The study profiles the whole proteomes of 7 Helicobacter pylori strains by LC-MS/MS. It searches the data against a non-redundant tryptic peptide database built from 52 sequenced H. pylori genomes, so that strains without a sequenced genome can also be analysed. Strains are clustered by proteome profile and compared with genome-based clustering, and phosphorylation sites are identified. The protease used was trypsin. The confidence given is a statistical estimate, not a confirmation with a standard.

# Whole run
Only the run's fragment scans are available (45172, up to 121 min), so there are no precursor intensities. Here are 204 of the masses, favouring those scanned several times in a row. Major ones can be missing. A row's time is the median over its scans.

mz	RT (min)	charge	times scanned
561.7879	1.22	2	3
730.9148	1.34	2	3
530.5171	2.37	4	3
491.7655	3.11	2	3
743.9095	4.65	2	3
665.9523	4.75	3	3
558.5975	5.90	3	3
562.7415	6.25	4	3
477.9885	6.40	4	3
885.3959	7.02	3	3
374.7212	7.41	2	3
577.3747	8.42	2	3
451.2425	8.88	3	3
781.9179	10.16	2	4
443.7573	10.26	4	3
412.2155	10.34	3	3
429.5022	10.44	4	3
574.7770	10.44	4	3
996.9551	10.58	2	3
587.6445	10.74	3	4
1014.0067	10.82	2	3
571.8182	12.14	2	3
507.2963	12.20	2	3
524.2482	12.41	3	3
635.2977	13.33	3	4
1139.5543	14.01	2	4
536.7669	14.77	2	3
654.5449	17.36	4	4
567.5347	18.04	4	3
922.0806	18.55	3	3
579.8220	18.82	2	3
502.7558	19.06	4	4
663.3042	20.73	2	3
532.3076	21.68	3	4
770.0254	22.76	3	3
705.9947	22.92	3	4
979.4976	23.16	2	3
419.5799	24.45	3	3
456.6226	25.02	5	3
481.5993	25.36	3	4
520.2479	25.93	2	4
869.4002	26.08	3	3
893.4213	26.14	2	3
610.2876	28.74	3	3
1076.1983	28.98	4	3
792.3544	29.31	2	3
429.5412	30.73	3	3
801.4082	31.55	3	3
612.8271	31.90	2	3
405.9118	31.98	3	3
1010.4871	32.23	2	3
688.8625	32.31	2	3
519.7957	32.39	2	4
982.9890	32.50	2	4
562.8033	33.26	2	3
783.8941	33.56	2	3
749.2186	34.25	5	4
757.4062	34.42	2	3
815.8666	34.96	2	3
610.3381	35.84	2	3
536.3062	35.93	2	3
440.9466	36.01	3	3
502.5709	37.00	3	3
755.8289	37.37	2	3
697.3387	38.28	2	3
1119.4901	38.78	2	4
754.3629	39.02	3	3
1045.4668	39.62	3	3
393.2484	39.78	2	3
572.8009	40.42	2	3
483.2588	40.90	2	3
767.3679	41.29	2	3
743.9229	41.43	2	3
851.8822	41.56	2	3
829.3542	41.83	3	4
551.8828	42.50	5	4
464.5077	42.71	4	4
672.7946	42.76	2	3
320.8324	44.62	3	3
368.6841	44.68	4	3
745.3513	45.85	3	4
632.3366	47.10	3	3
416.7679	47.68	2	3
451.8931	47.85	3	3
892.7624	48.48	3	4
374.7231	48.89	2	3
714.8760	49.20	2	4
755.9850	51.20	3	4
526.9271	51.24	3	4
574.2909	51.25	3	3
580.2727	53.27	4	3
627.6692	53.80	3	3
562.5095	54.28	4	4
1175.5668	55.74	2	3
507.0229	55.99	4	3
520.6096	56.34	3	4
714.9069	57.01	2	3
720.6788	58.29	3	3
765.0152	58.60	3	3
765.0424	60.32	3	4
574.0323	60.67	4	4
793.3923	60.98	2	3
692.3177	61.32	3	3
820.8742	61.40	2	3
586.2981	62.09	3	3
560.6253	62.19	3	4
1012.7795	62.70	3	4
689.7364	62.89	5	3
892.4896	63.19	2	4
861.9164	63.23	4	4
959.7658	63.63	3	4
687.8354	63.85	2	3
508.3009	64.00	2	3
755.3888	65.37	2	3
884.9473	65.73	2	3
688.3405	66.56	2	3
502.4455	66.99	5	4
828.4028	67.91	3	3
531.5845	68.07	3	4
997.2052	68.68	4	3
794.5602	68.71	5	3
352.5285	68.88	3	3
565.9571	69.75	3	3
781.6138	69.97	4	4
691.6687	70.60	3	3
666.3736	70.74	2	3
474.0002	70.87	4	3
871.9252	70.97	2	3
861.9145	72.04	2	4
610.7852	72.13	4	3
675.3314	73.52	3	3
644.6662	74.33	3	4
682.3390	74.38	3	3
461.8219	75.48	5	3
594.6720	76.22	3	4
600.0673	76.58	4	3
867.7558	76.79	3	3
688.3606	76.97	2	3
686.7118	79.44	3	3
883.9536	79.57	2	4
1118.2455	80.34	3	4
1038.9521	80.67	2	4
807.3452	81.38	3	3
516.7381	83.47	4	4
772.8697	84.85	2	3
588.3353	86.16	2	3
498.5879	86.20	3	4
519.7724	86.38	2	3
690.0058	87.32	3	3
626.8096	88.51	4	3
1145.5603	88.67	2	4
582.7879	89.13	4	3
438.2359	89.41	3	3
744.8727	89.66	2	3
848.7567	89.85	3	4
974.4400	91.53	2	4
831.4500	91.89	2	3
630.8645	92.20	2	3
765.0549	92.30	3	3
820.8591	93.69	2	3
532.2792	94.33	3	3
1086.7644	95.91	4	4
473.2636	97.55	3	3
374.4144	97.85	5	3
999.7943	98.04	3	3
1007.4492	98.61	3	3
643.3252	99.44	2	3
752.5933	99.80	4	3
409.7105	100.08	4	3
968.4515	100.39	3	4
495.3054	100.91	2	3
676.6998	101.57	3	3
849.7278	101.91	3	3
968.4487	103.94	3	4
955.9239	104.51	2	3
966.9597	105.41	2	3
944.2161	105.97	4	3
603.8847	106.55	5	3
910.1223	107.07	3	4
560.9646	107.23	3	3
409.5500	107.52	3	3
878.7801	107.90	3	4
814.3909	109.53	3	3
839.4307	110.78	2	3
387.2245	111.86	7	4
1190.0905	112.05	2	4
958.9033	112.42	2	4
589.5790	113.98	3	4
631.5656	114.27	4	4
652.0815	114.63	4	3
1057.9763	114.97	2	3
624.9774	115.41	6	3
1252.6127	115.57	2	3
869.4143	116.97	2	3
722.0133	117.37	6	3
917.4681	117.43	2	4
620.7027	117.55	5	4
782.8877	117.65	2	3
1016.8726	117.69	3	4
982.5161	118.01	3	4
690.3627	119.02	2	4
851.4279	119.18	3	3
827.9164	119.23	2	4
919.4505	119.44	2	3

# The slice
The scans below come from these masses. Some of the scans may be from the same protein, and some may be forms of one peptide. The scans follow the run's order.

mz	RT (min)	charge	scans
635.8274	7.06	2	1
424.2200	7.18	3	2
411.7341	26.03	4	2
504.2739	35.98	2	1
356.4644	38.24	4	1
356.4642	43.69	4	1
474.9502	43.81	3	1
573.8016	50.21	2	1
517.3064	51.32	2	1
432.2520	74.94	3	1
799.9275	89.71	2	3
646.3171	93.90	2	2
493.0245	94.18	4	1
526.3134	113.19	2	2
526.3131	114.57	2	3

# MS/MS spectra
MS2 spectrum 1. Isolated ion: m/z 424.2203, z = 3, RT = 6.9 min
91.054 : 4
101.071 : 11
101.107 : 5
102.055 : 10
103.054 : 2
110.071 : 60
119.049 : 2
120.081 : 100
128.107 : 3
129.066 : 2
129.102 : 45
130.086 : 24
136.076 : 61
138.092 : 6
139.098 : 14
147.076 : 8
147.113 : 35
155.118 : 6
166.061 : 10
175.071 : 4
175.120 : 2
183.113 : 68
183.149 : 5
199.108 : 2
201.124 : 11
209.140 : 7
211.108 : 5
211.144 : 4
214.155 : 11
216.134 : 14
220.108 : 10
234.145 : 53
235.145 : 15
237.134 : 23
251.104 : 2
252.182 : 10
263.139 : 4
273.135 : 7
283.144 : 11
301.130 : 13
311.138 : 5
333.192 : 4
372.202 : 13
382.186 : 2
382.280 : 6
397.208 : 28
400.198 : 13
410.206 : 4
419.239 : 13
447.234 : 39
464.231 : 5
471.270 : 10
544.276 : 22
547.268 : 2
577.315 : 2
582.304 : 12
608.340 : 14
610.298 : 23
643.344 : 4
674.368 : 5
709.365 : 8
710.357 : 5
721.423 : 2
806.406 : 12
Peptide matches:
#1 EVVHYVFYSK (near certain, 99%)
What each peak is: 101.107 = imm. K; 102.055 = a1+; 110.071 = imm. H; 120.081 = imm. F; 129.102 = y1-H2O+; 130.086 = y1-NH3+; 136.076 = imm. Y; 147.113 = y1+; 199.108 = y3++; 201.124 = a2+; 209.140 = int(VH-CO); 211.108 = b2-H2O+; 216.134 = y2-H2O+; 234.145 = y2+; 235.145 = int(YV-CO); 237.134 = int(VH); 251.104 = int(YS); 263.139 = int(YV); 273.135 = int(HY-CO); 283.144 = int(FY-CO); 301.130 = int(HY); 311.138 = int(FY); 397.208 = y3+; 400.198 = int(VHY); 410.206 = int(YVF); 447.234 = b4-H2O+; 544.276 = y4+; 547.268 = int(HYVF); 610.298 = b5-H2O+; 643.344 = y5+; 709.365 = b6-H2O+; 806.406 = y6+

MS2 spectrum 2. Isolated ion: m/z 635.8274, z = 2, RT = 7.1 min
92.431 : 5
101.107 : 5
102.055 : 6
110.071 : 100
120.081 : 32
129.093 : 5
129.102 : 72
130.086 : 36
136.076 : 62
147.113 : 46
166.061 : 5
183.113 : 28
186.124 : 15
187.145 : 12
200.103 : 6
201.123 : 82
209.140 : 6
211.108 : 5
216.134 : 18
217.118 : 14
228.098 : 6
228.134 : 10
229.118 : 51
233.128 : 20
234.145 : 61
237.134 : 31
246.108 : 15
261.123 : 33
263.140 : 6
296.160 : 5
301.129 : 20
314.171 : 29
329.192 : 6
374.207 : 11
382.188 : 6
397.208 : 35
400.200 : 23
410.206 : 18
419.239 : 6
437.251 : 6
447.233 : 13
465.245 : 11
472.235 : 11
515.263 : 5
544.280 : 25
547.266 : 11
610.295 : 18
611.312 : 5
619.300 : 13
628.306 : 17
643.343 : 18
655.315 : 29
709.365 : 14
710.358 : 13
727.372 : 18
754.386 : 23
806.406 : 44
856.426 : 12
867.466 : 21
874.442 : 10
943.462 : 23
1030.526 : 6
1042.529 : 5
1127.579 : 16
The same neutral mass as scan 1, in a different charge state and at about the same time. Shared peaks include that scan's y1+, y2+, y3+, y4+, y5+ and y6+.
Peptide matches:
#1 EVVHYVFYSK (near certain, 99%)
What each peak is: 101.107 = imm. K; 102.055 = a1+; 110.071 = imm. H; 120.081 = imm. F; 129.102 = y1-H2O+; 130.086 = y1-NH3+; 136.076 = imm. Y; 147.113 = y1+; 201.123 = a2+; 209.140 = int(VH-CO); 211.108 = b2-H2O+; 216.134 = y2-H2O+; 217.118 = y2-NH3+; 229.118 = b2+; 234.145 = y2+; 237.134 = int(VH); 263.140 = int(YV); 301.129 = int(HY); 397.208 = y3+; 400.200 = int(VHY); 410.206 = int(YVF); 437.251 = a4+; 447.233 = b4-H2O+; 465.245 = b4+; 472.235 = y7++; 544.280 = y4+; 547.266 = int(HYVF); 610.295 = b5-H2O+; 628.306 = b5+; 643.343 = y5+; 709.365 = b6-H2O+; 727.372 = b6+; 806.406 = y6+; 856.426 = b7-H2O+; 874.442 = b7+; 943.462 = y7+; 1042.529 = y8+

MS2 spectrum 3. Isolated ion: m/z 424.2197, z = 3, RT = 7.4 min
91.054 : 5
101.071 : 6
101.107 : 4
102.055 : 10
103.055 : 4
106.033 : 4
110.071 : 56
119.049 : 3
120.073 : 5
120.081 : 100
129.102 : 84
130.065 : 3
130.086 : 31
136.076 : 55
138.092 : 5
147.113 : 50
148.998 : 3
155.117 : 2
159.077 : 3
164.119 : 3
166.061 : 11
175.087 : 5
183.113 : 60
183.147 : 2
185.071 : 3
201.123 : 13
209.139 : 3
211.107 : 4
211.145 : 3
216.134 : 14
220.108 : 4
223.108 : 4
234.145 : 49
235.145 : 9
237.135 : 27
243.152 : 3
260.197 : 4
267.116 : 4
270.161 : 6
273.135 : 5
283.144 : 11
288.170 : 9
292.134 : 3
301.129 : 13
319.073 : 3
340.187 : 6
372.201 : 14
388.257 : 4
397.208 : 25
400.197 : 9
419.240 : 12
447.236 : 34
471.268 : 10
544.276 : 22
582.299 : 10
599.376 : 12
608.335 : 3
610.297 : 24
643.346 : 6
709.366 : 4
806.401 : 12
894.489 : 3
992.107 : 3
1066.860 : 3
The same precursor as scan 1. The peaks in common include scan 1's y1+, y2+, y3+, y4+, y5+ and y6+.
Peptide matches:
#1 EVVHYVFYSK (near certain, 99%)
What each peak is: 101.107 = imm. K; 102.055 = a1+; 110.071 = imm. H; 120.081 = imm. F; 129.102 = y1-H2O+; 130.086 = y1-NH3+; 136.076 = imm. Y; 147.113 = y1+; 201.123 = a2+; 209.139 = int(VH-CO); 211.107 = b2-H2O+; 216.134 = y2-H2O+; 234.145 = y2+; 237.135 = int(VH); 273.135 = int(HY-CO); 301.129 = int(HY); 397.208 = y3+; 400.197 = int(VHY); 447.236 = b4-H2O+; 544.276 = y4+; 610.297 = b5-H2O+; 643.346 = y5+; 709.366 = b6-H2O+; 806.401 = y6+

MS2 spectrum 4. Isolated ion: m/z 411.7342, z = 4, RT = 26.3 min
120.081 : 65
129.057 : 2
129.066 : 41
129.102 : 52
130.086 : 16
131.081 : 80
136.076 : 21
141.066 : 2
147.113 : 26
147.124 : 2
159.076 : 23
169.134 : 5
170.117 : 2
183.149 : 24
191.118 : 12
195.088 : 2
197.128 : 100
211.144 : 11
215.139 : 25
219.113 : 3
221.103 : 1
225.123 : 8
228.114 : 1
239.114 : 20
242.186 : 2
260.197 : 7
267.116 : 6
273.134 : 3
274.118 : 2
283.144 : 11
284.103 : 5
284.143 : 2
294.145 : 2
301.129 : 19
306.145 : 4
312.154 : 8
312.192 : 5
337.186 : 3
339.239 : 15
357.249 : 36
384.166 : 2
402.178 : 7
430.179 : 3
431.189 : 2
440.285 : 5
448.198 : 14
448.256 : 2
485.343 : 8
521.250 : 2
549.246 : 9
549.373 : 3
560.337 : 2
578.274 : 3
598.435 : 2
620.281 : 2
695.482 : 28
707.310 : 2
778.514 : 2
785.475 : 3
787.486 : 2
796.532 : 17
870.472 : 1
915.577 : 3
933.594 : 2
Peptide matches:
#1 EISAFYHTPLKPIK (near certain, 99%)
What each peak is: 120.081 = imm. F; 129.102 = y1-H2O+; 130.086 = y1-NH3+; 136.076 = imm. Y; 147.113 = y1+; 215.139 = a2+; 225.123 = b2-H2O+; 242.186 = y2-H2O+; 260.197 = y2+; 306.145 = int(SAF); 312.154 = b3-H2O+; 312.192 = int(TPL); 339.239 = y3-H2O+; 357.249 = y3+; 384.166 = int(YHT-H2O); 402.178 = int(YHT); 440.285 = int(TPLK); 448.198 = int(FYH); 485.343 = y4+; 549.246 = int(FYHT); 549.373 = int(PLKPI); 598.435 = y5+; 695.482 = y6+; 778.514 = y7-H2O+; 796.532 = y7+; 915.577 = y8-H2O+; 933.594 = y8+

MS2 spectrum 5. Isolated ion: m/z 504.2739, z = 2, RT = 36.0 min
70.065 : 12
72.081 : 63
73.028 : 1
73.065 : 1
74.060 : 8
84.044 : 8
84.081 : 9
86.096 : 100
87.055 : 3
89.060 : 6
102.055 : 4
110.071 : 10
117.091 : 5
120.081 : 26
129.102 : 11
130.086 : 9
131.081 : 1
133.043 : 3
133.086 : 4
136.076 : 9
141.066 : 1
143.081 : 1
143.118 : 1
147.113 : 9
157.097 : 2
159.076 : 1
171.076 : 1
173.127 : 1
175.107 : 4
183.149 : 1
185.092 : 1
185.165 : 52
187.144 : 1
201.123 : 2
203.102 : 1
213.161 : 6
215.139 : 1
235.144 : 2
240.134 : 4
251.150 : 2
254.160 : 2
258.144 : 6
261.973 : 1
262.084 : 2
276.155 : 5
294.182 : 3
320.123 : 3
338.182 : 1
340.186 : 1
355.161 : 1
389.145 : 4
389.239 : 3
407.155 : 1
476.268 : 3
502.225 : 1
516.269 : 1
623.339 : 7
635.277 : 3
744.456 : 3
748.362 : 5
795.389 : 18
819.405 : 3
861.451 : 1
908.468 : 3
Peptide matches:
#1 VIGDFSLEK (near certain, 99%)
What each peak is: 72.081 = imm. V; 84.044 = imm. E-H2O; 84.081 = imm. K-NH3; 86.096 = imm. L/I; 102.055 = imm. E; 120.081 = imm. F; 129.102 = y1-H2O+; 130.086 = y1-NH3+; 147.113 = y1+; 173.127 = int(SL-CO); 185.165 = a2+; 201.123 = int(SL); 213.161 = b2+; 258.144 = y2-H2O+; 276.155 = y2+; 320.123 = int(GDF); 389.239 = y3+; 407.155 = int(GDFS); 476.268 = y4+; 623.339 = y5+; 795.389 = y7+; 908.468 = y8+

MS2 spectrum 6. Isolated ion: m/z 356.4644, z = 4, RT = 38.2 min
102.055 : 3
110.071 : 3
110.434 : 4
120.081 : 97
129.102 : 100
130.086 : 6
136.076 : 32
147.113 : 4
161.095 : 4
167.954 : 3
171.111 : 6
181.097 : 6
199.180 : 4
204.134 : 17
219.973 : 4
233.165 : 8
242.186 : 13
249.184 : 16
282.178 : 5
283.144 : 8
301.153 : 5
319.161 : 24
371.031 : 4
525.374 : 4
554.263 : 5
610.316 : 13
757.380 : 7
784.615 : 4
Peptide matches:
#1 KIPTLIFYKN[+0.9840]GK (near certain, 99%)
What each peak is: 120.081 = imm. F; 129.102 = y1-H2O+; 130.086 = y1-NH3+; 136.076 = imm. Y; 147.113 = y1+; 204.134 = y2+; 242.186 = b2+; 319.161 = y3+; 554.263 = int(FYKN[+0.9840]); 610.316 = y5+; 757.380 = y6+

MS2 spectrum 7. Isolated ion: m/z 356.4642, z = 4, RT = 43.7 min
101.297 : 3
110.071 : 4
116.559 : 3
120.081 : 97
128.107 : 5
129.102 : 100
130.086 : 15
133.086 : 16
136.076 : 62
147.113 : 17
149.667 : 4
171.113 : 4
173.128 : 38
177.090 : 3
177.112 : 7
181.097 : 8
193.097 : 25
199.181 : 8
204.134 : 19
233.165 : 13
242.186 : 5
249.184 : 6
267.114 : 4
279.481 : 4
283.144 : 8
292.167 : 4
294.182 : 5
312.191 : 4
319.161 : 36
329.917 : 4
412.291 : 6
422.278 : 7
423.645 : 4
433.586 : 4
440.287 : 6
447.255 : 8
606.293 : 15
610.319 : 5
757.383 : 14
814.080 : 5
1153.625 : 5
The same precursor as scan 6, but 5 min later. The peaks in common include that scan's b2+, y1+, y2+, y3+, y5+ and y6+.
Peptide matches:
#1 KIPTLIFYKN[+0.9840]GK (near certain, 99%)
What each peak is: 120.081 = imm. F; 129.102 = y1-H2O+; 130.086 = y1-NH3+; 136.076 = imm. Y; 147.113 = y1+; 204.134 = y2+; 242.186 = b2+; 292.167 = int(YK); 294.182 = int(IPT-H2O); 312.191 = int(IPT); 319.161 = y3+; 412.291 = a4+; 422.278 = b4-H2O+; 440.287 = b4+; 447.255 = y4+; 610.319 = y5+; 757.383 = y6+

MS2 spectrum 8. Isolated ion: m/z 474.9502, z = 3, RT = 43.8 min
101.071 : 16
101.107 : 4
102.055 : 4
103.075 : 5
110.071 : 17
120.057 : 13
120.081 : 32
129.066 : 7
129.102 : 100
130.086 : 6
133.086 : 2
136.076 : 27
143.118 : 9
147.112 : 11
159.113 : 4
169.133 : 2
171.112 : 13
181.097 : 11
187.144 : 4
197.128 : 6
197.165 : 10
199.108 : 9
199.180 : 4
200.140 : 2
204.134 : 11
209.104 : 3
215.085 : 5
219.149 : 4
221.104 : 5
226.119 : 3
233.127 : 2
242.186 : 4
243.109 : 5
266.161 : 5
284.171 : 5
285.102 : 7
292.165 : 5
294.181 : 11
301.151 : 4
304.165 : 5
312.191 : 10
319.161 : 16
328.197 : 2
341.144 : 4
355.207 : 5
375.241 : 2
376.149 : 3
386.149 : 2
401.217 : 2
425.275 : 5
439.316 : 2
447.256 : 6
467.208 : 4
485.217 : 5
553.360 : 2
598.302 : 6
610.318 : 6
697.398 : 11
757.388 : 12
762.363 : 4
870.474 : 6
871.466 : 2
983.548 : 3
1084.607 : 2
The same neutral mass as scan 6, in a different charge state, but 6 min later. Shared peaks include that scan's b2+, y1+, y2+, y3+, y5+ and y6+.
Peptide matches:
#1 KIPTLIFYKN[+0.9840]GK (near certain, 99%)
What each peak is: 101.107 = a1+; 120.081 = imm. F; 129.102 = y1-H2O+; 130.086 = y1-NH3+; 136.076 = imm. Y; 147.112 = y1+; 204.134 = y2+; 242.186 = b2+; 294.181 = int(IPT-H2O); 301.151 = y3-H2O+; 312.191 = int(IPT); 319.161 = y3+; 425.275 = int(IPTL); 447.256 = y4+; 610.318 = y5+; 757.388 = y6+; 870.474 = y7+; 983.548 = y8+; 1084.607 = y9+

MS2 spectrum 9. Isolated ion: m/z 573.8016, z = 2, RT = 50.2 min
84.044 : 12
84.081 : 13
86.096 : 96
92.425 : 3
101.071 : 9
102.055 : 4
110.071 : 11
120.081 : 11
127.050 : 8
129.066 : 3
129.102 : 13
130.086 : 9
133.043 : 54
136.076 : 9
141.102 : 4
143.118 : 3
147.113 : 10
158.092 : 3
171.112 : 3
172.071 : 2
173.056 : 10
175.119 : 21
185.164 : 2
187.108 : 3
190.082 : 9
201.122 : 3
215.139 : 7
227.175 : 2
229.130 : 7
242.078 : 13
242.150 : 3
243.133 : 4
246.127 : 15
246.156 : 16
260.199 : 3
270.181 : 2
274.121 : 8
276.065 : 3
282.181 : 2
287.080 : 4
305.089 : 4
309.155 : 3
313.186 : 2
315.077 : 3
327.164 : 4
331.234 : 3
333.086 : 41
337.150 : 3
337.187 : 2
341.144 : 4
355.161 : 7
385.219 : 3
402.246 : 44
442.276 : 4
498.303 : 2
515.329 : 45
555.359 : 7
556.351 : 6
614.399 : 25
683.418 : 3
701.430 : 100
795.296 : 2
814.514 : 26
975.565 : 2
Peptide matches:
#1 GDC[+57.0215]LSVLGVAR (near certain, 99%)
What each peak is: 86.096 = imm. L/I; 133.043 = imm. C(cam); 143.118 = int(LG-CO); 158.092 = y1-NH3+; 171.112 = int(LG); 173.056 = b2+; 175.119 = y1+; 187.108 = int(SV); 201.122 = int(LS); 229.130 = y2-NH3+; 246.127 = int(C[+57.0215]L-CO); 246.156 = y2+; 270.181 = int(VLG); 274.121 = int(C[+57.0215]L); 276.065 = int(DC[+57.0215]); 305.089 = a3+; 315.077 = b3-H2O+; 333.086 = b3+; 385.219 = y4-NH3+; 402.246 = y4+; 498.303 = y5-NH3+; 515.329 = y5+; 614.399 = y6+; 683.418 = y7-H2O+; 701.430 = y7+; 814.514 = y8+

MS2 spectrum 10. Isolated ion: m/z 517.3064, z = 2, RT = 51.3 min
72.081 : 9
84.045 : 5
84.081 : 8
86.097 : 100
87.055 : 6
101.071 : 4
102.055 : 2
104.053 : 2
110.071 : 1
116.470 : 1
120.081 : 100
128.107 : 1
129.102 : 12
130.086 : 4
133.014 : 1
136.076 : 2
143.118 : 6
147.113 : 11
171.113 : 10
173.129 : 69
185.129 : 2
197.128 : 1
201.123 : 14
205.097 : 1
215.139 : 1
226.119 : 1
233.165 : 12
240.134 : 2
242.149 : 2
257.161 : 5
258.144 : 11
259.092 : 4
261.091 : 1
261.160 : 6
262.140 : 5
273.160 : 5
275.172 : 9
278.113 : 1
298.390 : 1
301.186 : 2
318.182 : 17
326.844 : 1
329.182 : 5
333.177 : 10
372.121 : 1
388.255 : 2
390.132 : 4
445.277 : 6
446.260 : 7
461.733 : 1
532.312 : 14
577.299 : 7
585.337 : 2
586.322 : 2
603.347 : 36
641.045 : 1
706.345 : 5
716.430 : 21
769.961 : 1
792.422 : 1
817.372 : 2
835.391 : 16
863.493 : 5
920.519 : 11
Peptide matches:
#1 LGFLASGLQK (near certain, 99%)
What each peak is: 84.045 = imm. Q-NH3; 84.081 = imm. K-NH3; 86.097 = imm. L/I; 101.071 = imm. Q; 120.081 = imm. F; 129.102 = y1-H2O+; 130.086 = y1-NH3+; 143.118 = a2+; 147.113 = y1+; 171.113 = b2+; 185.129 = int(LA); 205.097 = int(GF); 233.165 = int(FL-CO); 242.149 = int(LQ); 257.161 = y2-H2O+; 258.144 = y2-NH3+; 261.160 = int(FL); 275.172 = y2+; 318.182 = b3+; 329.182 = int(LASG); 388.255 = y3+; 445.277 = y4+; 532.312 = y5+; 585.337 = y6-H2O+; 586.322 = y6-NH3+; 603.347 = y6+; 716.430 = y7+; 863.493 = y8+; 920.519 = y9+
Probably mixed in: SLEEMLADK, charge 2, m/z 518.26; its peaks: 201.123 = b2+; 262.140 = y2+; 333.177 = y3+; 446.260 = y4+; 577.299 = y5+; 706.345 = y6+; 835.391 = y7+

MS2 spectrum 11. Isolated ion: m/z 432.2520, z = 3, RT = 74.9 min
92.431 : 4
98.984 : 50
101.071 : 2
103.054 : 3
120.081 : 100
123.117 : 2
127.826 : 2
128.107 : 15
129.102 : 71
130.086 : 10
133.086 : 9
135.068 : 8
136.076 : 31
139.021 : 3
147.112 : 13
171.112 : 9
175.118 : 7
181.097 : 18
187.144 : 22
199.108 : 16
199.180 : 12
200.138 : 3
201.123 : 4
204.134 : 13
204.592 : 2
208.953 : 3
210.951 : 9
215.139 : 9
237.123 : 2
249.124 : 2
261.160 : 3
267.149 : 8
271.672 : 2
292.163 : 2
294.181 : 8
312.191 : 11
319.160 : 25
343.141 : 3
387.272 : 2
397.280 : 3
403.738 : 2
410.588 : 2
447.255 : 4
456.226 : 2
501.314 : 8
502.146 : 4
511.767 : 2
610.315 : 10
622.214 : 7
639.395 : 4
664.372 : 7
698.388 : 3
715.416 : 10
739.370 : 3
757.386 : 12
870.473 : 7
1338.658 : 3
Against scan 7, this peptide measures about 128.09 Da lighter. Shared peaks include that scan's y1+, y2+, y3+, y4+, y5+ and y6+. Moved by the same mass: scan 7's b4+ to 312.191 (b3+ here).
Peptide matches:
#1 IPTLIFYKN[+0.9840]GK (near certain, 99%)
What each peak is: 120.081 = imm. F; 129.102 = y1-H2O+; 130.086 = y1-NH3+; 136.076 = imm. Y; 147.112 = y1+; 204.134 = y2+; 294.181 = b3-H2O+; 312.191 = b3+; 319.160 = y3+; 447.255 = y4+; 610.315 = y5+; 757.386 = y6+; 870.473 = y7+

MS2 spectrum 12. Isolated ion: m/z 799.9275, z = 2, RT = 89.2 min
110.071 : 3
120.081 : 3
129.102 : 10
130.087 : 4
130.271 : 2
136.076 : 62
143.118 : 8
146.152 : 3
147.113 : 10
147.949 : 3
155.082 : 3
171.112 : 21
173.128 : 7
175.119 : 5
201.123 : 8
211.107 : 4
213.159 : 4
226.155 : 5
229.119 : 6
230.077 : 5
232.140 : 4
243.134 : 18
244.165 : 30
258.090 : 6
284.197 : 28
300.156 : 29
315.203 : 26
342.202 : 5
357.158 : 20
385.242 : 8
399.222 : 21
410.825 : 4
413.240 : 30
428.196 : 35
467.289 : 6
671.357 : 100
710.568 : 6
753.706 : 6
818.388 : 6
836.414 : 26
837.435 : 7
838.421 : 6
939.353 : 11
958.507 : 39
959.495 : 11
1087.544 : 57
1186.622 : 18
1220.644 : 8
Peptide matches:
#1 LGLEVESSIPC[+57.0215]VAPK (near certain, 99%)
What each peak is: 129.102 = y1-H2O+; 130.087 = y1-NH3+; 143.118 = a2+; 147.113 = y1+; 171.112 = b2+; 173.128 = int(SI-CO); 201.123 = int(SI); 211.107 = int(EV-H2O); 226.155 = y2-H2O+; 229.119 = int(EV); 243.134 = int(LE); 244.165 = y2+; 258.090 = int(PC[+57.0215]); 284.197 = b3+; 300.156 = int(GLE); 315.203 = y3+; 342.202 = int(LEV); 357.158 = int(PC[+57.0215]V); 385.242 = a4+; 399.222 = int(GLEV); 413.240 = b4+; 428.196 = int(PC[+57.0215]VA); 671.357 = y6+; 958.507 = y9+; 1087.544 = y10+; 1186.622 = y11+

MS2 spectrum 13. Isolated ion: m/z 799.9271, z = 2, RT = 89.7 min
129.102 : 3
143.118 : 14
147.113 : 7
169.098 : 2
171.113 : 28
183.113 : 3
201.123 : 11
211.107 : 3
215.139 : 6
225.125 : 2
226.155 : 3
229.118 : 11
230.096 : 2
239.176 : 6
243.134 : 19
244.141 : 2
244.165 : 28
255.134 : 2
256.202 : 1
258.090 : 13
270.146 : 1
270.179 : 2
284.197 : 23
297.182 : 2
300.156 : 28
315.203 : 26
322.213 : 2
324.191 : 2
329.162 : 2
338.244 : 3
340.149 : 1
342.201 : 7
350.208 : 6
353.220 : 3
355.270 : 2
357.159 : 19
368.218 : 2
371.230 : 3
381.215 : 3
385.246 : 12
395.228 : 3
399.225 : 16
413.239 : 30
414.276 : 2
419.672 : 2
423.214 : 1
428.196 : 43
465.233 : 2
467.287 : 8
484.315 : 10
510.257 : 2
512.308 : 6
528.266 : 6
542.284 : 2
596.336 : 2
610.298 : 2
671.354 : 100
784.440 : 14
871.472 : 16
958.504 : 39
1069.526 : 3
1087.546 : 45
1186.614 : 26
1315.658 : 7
The same precursor as scan 12. Recurring here: that scan's b4+, y1+, y2+, y3+, y6+, y9+, y10+ and y11+.
Peptide matches:
#1 LGLEVESSIPC[+57.0215]VAPK (near certain, 99%)
What each peak is: 129.102 = y1-H2O+; 143.118 = a2+; 147.113 = y1+; 169.098 = int(AP); 171.113 = b2+; 183.113 = int(SI-H2O); 201.123 = int(SI); 211.107 = int(EV-H2O); 215.139 = int(LE-CO); 225.125 = int(LE-H2O); 226.155 = y2-H2O+; 229.118 = int(EV); 230.096 = int(PC[+57.0215]-CO); 243.134 = int(LE); 244.165 = y2+; 256.202 = a3+; 258.090 = int(PC[+57.0215]); 284.197 = b3+; 300.156 = int(GLE); 315.203 = y3+; 324.191 = int(LEV-H2O); 342.201 = int(LEV); 357.159 = int(PC[+57.0215]V); 385.246 = a4+; 395.228 = b4-H2O+; 399.225 = int(GLEV); 413.239 = b4+; 414.276 = y4+; 428.196 = int(PC[+57.0215]VA); 484.315 = a5+; 512.308 = b5+; 671.354 = y6+; 784.440 = y7+; 871.472 = y8+; 958.504 = y9+; 1069.526 = y10-H2O+; 1087.546 = y10+; 1186.614 = y11+; 1315.658 = y12+

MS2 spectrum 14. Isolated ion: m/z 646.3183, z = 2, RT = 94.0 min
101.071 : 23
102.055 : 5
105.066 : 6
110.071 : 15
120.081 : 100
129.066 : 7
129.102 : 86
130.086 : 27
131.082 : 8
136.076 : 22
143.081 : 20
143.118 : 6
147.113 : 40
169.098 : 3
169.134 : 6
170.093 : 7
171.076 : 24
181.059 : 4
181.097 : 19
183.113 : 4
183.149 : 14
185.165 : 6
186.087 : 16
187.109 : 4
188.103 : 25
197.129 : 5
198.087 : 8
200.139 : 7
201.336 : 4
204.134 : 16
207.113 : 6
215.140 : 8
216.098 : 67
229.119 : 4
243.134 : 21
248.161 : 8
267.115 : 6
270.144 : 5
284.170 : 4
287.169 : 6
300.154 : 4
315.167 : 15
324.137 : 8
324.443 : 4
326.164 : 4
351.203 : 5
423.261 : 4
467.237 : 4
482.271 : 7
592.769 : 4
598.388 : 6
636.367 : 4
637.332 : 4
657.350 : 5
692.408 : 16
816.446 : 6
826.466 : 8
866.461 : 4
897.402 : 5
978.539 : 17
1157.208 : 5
Peptide matches: unidentified

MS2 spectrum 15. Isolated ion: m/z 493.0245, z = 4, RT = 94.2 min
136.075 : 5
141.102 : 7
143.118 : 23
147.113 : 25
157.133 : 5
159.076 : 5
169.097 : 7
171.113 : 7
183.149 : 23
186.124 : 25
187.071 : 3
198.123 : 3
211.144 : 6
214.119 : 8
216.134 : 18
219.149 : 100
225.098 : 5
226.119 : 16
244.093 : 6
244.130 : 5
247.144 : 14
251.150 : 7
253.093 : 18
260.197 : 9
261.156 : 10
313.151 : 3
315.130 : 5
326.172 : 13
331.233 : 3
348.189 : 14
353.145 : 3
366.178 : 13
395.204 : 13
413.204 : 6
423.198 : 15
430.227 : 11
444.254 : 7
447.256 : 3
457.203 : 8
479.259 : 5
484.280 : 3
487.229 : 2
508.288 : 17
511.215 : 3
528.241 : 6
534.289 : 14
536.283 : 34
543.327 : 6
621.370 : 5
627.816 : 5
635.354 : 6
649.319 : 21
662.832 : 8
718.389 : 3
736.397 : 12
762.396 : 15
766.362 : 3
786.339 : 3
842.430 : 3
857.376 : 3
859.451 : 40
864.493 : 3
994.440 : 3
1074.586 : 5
Peptide matches:
#1 FVGIDHLISKPLDSVSNK (near certain, 99%)
What each peak is: 143.118 = int(GI-CO); 147.113 = y1+; 171.113 = int(GI); 183.149 = int(PL-CO); 198.123 = int(SK-H2O); 211.144 = int(PL); 216.134 = int(SK); 219.149 = a2+; 225.098 = int(DH-CO); 244.130 = y2-NH3+; 247.144 = b2+; 251.150 = int(HL); 253.093 = int(DH); 261.156 = y2+; 326.172 = b6-H2O++; 348.189 = y3+; 366.178 = int(IDH); 413.204 = int(PLDS); 423.198 = int(GIDH); 430.227 = y8++; 447.256 = y4+; 479.259 = int(IDHL); 508.288 = b14+++; 534.289 = y5+; 649.319 = y6+; 762.396 = y7+; 842.430 = y8-NH3+; 859.451 = y8+; 1074.586 = y10+

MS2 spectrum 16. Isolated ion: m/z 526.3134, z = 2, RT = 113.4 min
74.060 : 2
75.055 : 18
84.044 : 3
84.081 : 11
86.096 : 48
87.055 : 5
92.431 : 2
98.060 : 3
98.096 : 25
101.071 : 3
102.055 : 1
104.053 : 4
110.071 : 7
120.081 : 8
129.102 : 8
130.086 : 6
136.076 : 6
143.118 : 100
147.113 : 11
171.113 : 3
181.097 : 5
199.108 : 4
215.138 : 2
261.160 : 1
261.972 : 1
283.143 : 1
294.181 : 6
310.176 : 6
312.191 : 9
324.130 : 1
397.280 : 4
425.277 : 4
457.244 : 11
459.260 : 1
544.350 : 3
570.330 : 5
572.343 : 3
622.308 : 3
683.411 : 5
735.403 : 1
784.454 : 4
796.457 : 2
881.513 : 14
Peptide matches:
#1 [+57.0215]-IPTLIFYK (very likely, 90%)
What each peak is: 74.060 = imm. T; 84.081 = imm. K-NH3; 86.096 = imm. L/I; 120.081 = imm. F; 129.102 = y1-H2O+; 130.086 = y1-NH3+; 136.076 = imm. Y; 143.118 = a1+; 147.113 = y1+; 171.113 = b1+; 181.097 = int(PT-H2O); 199.108 = int(PT); 215.138 = int(TL); 261.160 = int(IF); 294.181 = int(PTL-H2O); 310.176 = y2+; 312.191 = int(PTL); 425.277 = int(PTLI); 457.244 = y3+; 570.330 = y4+; 572.343 = int(PTLIF); 683.411 = y5+; 735.403 = int(PTLIFY); 784.454 = y6+; 881.513 = y7+

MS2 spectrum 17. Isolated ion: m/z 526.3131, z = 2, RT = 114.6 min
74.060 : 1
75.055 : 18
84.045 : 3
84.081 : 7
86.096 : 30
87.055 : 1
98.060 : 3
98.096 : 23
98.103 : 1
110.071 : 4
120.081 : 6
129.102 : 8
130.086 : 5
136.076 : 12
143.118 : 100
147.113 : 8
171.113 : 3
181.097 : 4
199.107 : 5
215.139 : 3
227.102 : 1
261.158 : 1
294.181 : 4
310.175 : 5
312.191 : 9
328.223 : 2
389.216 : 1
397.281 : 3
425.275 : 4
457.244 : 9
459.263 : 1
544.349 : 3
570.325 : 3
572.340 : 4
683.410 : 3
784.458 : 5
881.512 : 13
Same precursor as scan 16. Shared peaks include scan 16's b1+, y1+, y2+, y3+, y4+, y5+, y6+ and y7+.
Peptide matches:
#1 [+57.0215]-IPTLIFYK (very likely, 90%)
What each peak is: 74.060 = imm. T; 84.081 = imm. K-NH3; 86.096 = imm. L/I; 120.081 = imm. F; 129.102 = y1-H2O+; 130.086 = y1-NH3+; 136.076 = imm. Y; 143.118 = a1+; 147.113 = y1+; 171.113 = b1+; 181.097 = int(PT-H2O); 199.107 = int(PT); 215.139 = int(TL); 261.158 = int(IF); 294.181 = int(PTL-H2O); 310.175 = y2+; 312.191 = int(PTL); 328.223 = int(TLI); 425.275 = int(PTLI); 457.244 = y3+; 570.325 = y4+; 572.340 = int(PTLIF); 683.410 = y5+; 784.458 = y6+; 881.512 = y7+

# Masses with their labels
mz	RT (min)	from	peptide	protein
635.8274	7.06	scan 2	EVVHYVFYSK	pheT
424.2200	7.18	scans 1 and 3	EVVHYVFYSK	pheT
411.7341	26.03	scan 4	EISAFYHTPLKPIK	pheT
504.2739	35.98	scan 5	VIGDFSLEK	pheT
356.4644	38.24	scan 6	KIPTLIFYKN[+0.9840]GK	DUF953 domain-containing protein (A0A2T6Q139)
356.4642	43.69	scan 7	KIPTLIFYKN[+0.9840]GK	DUF953 domain-containing protein (A0A2T6Q139)
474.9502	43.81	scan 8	KIPTLIFYKN[+0.9840]GK	DUF953 domain-containing protein (A0A2T6Q139)
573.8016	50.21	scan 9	GDC[+57.0215]LSVLGVAR	a variant or close relative of pheT
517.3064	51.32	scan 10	LGFLASGLQK	pheT
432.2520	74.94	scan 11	IPTLIFYKN[+0.9840]GK	DUF953 domain-containing protein (A0A2T6Q139)
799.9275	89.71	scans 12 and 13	LGLEVESSIPC[+57.0215]VAPK	a variant or close relative of pheT
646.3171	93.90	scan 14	unknown	-
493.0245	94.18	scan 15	FVGIDHLISKPLDSVSNK	pheT
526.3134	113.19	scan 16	[+57.0215]-IPTLIFYK	DUF953 domain-containing protein (A0A2T6Q139)
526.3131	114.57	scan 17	[+57.0215]-IPTLIFYK	DUF953 domain-containing protein (A0A2T6Q139)

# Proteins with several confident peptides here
- Scans 1, 2, 3, 4, 5, 9, 10, 12, 13 and 15: 7 peptides of Phenylalanine--tRNA ligase beta subunit (pheT, A0A7K1P1N4) or of its close relatives.
- Scans 6, 7, 8, 11, 16 and 17: 3 peptides of DUF953 domain-containing protein (C2R72_00835, A0A2T6Q139). These scans cover residues 70-81 of its 104 residues.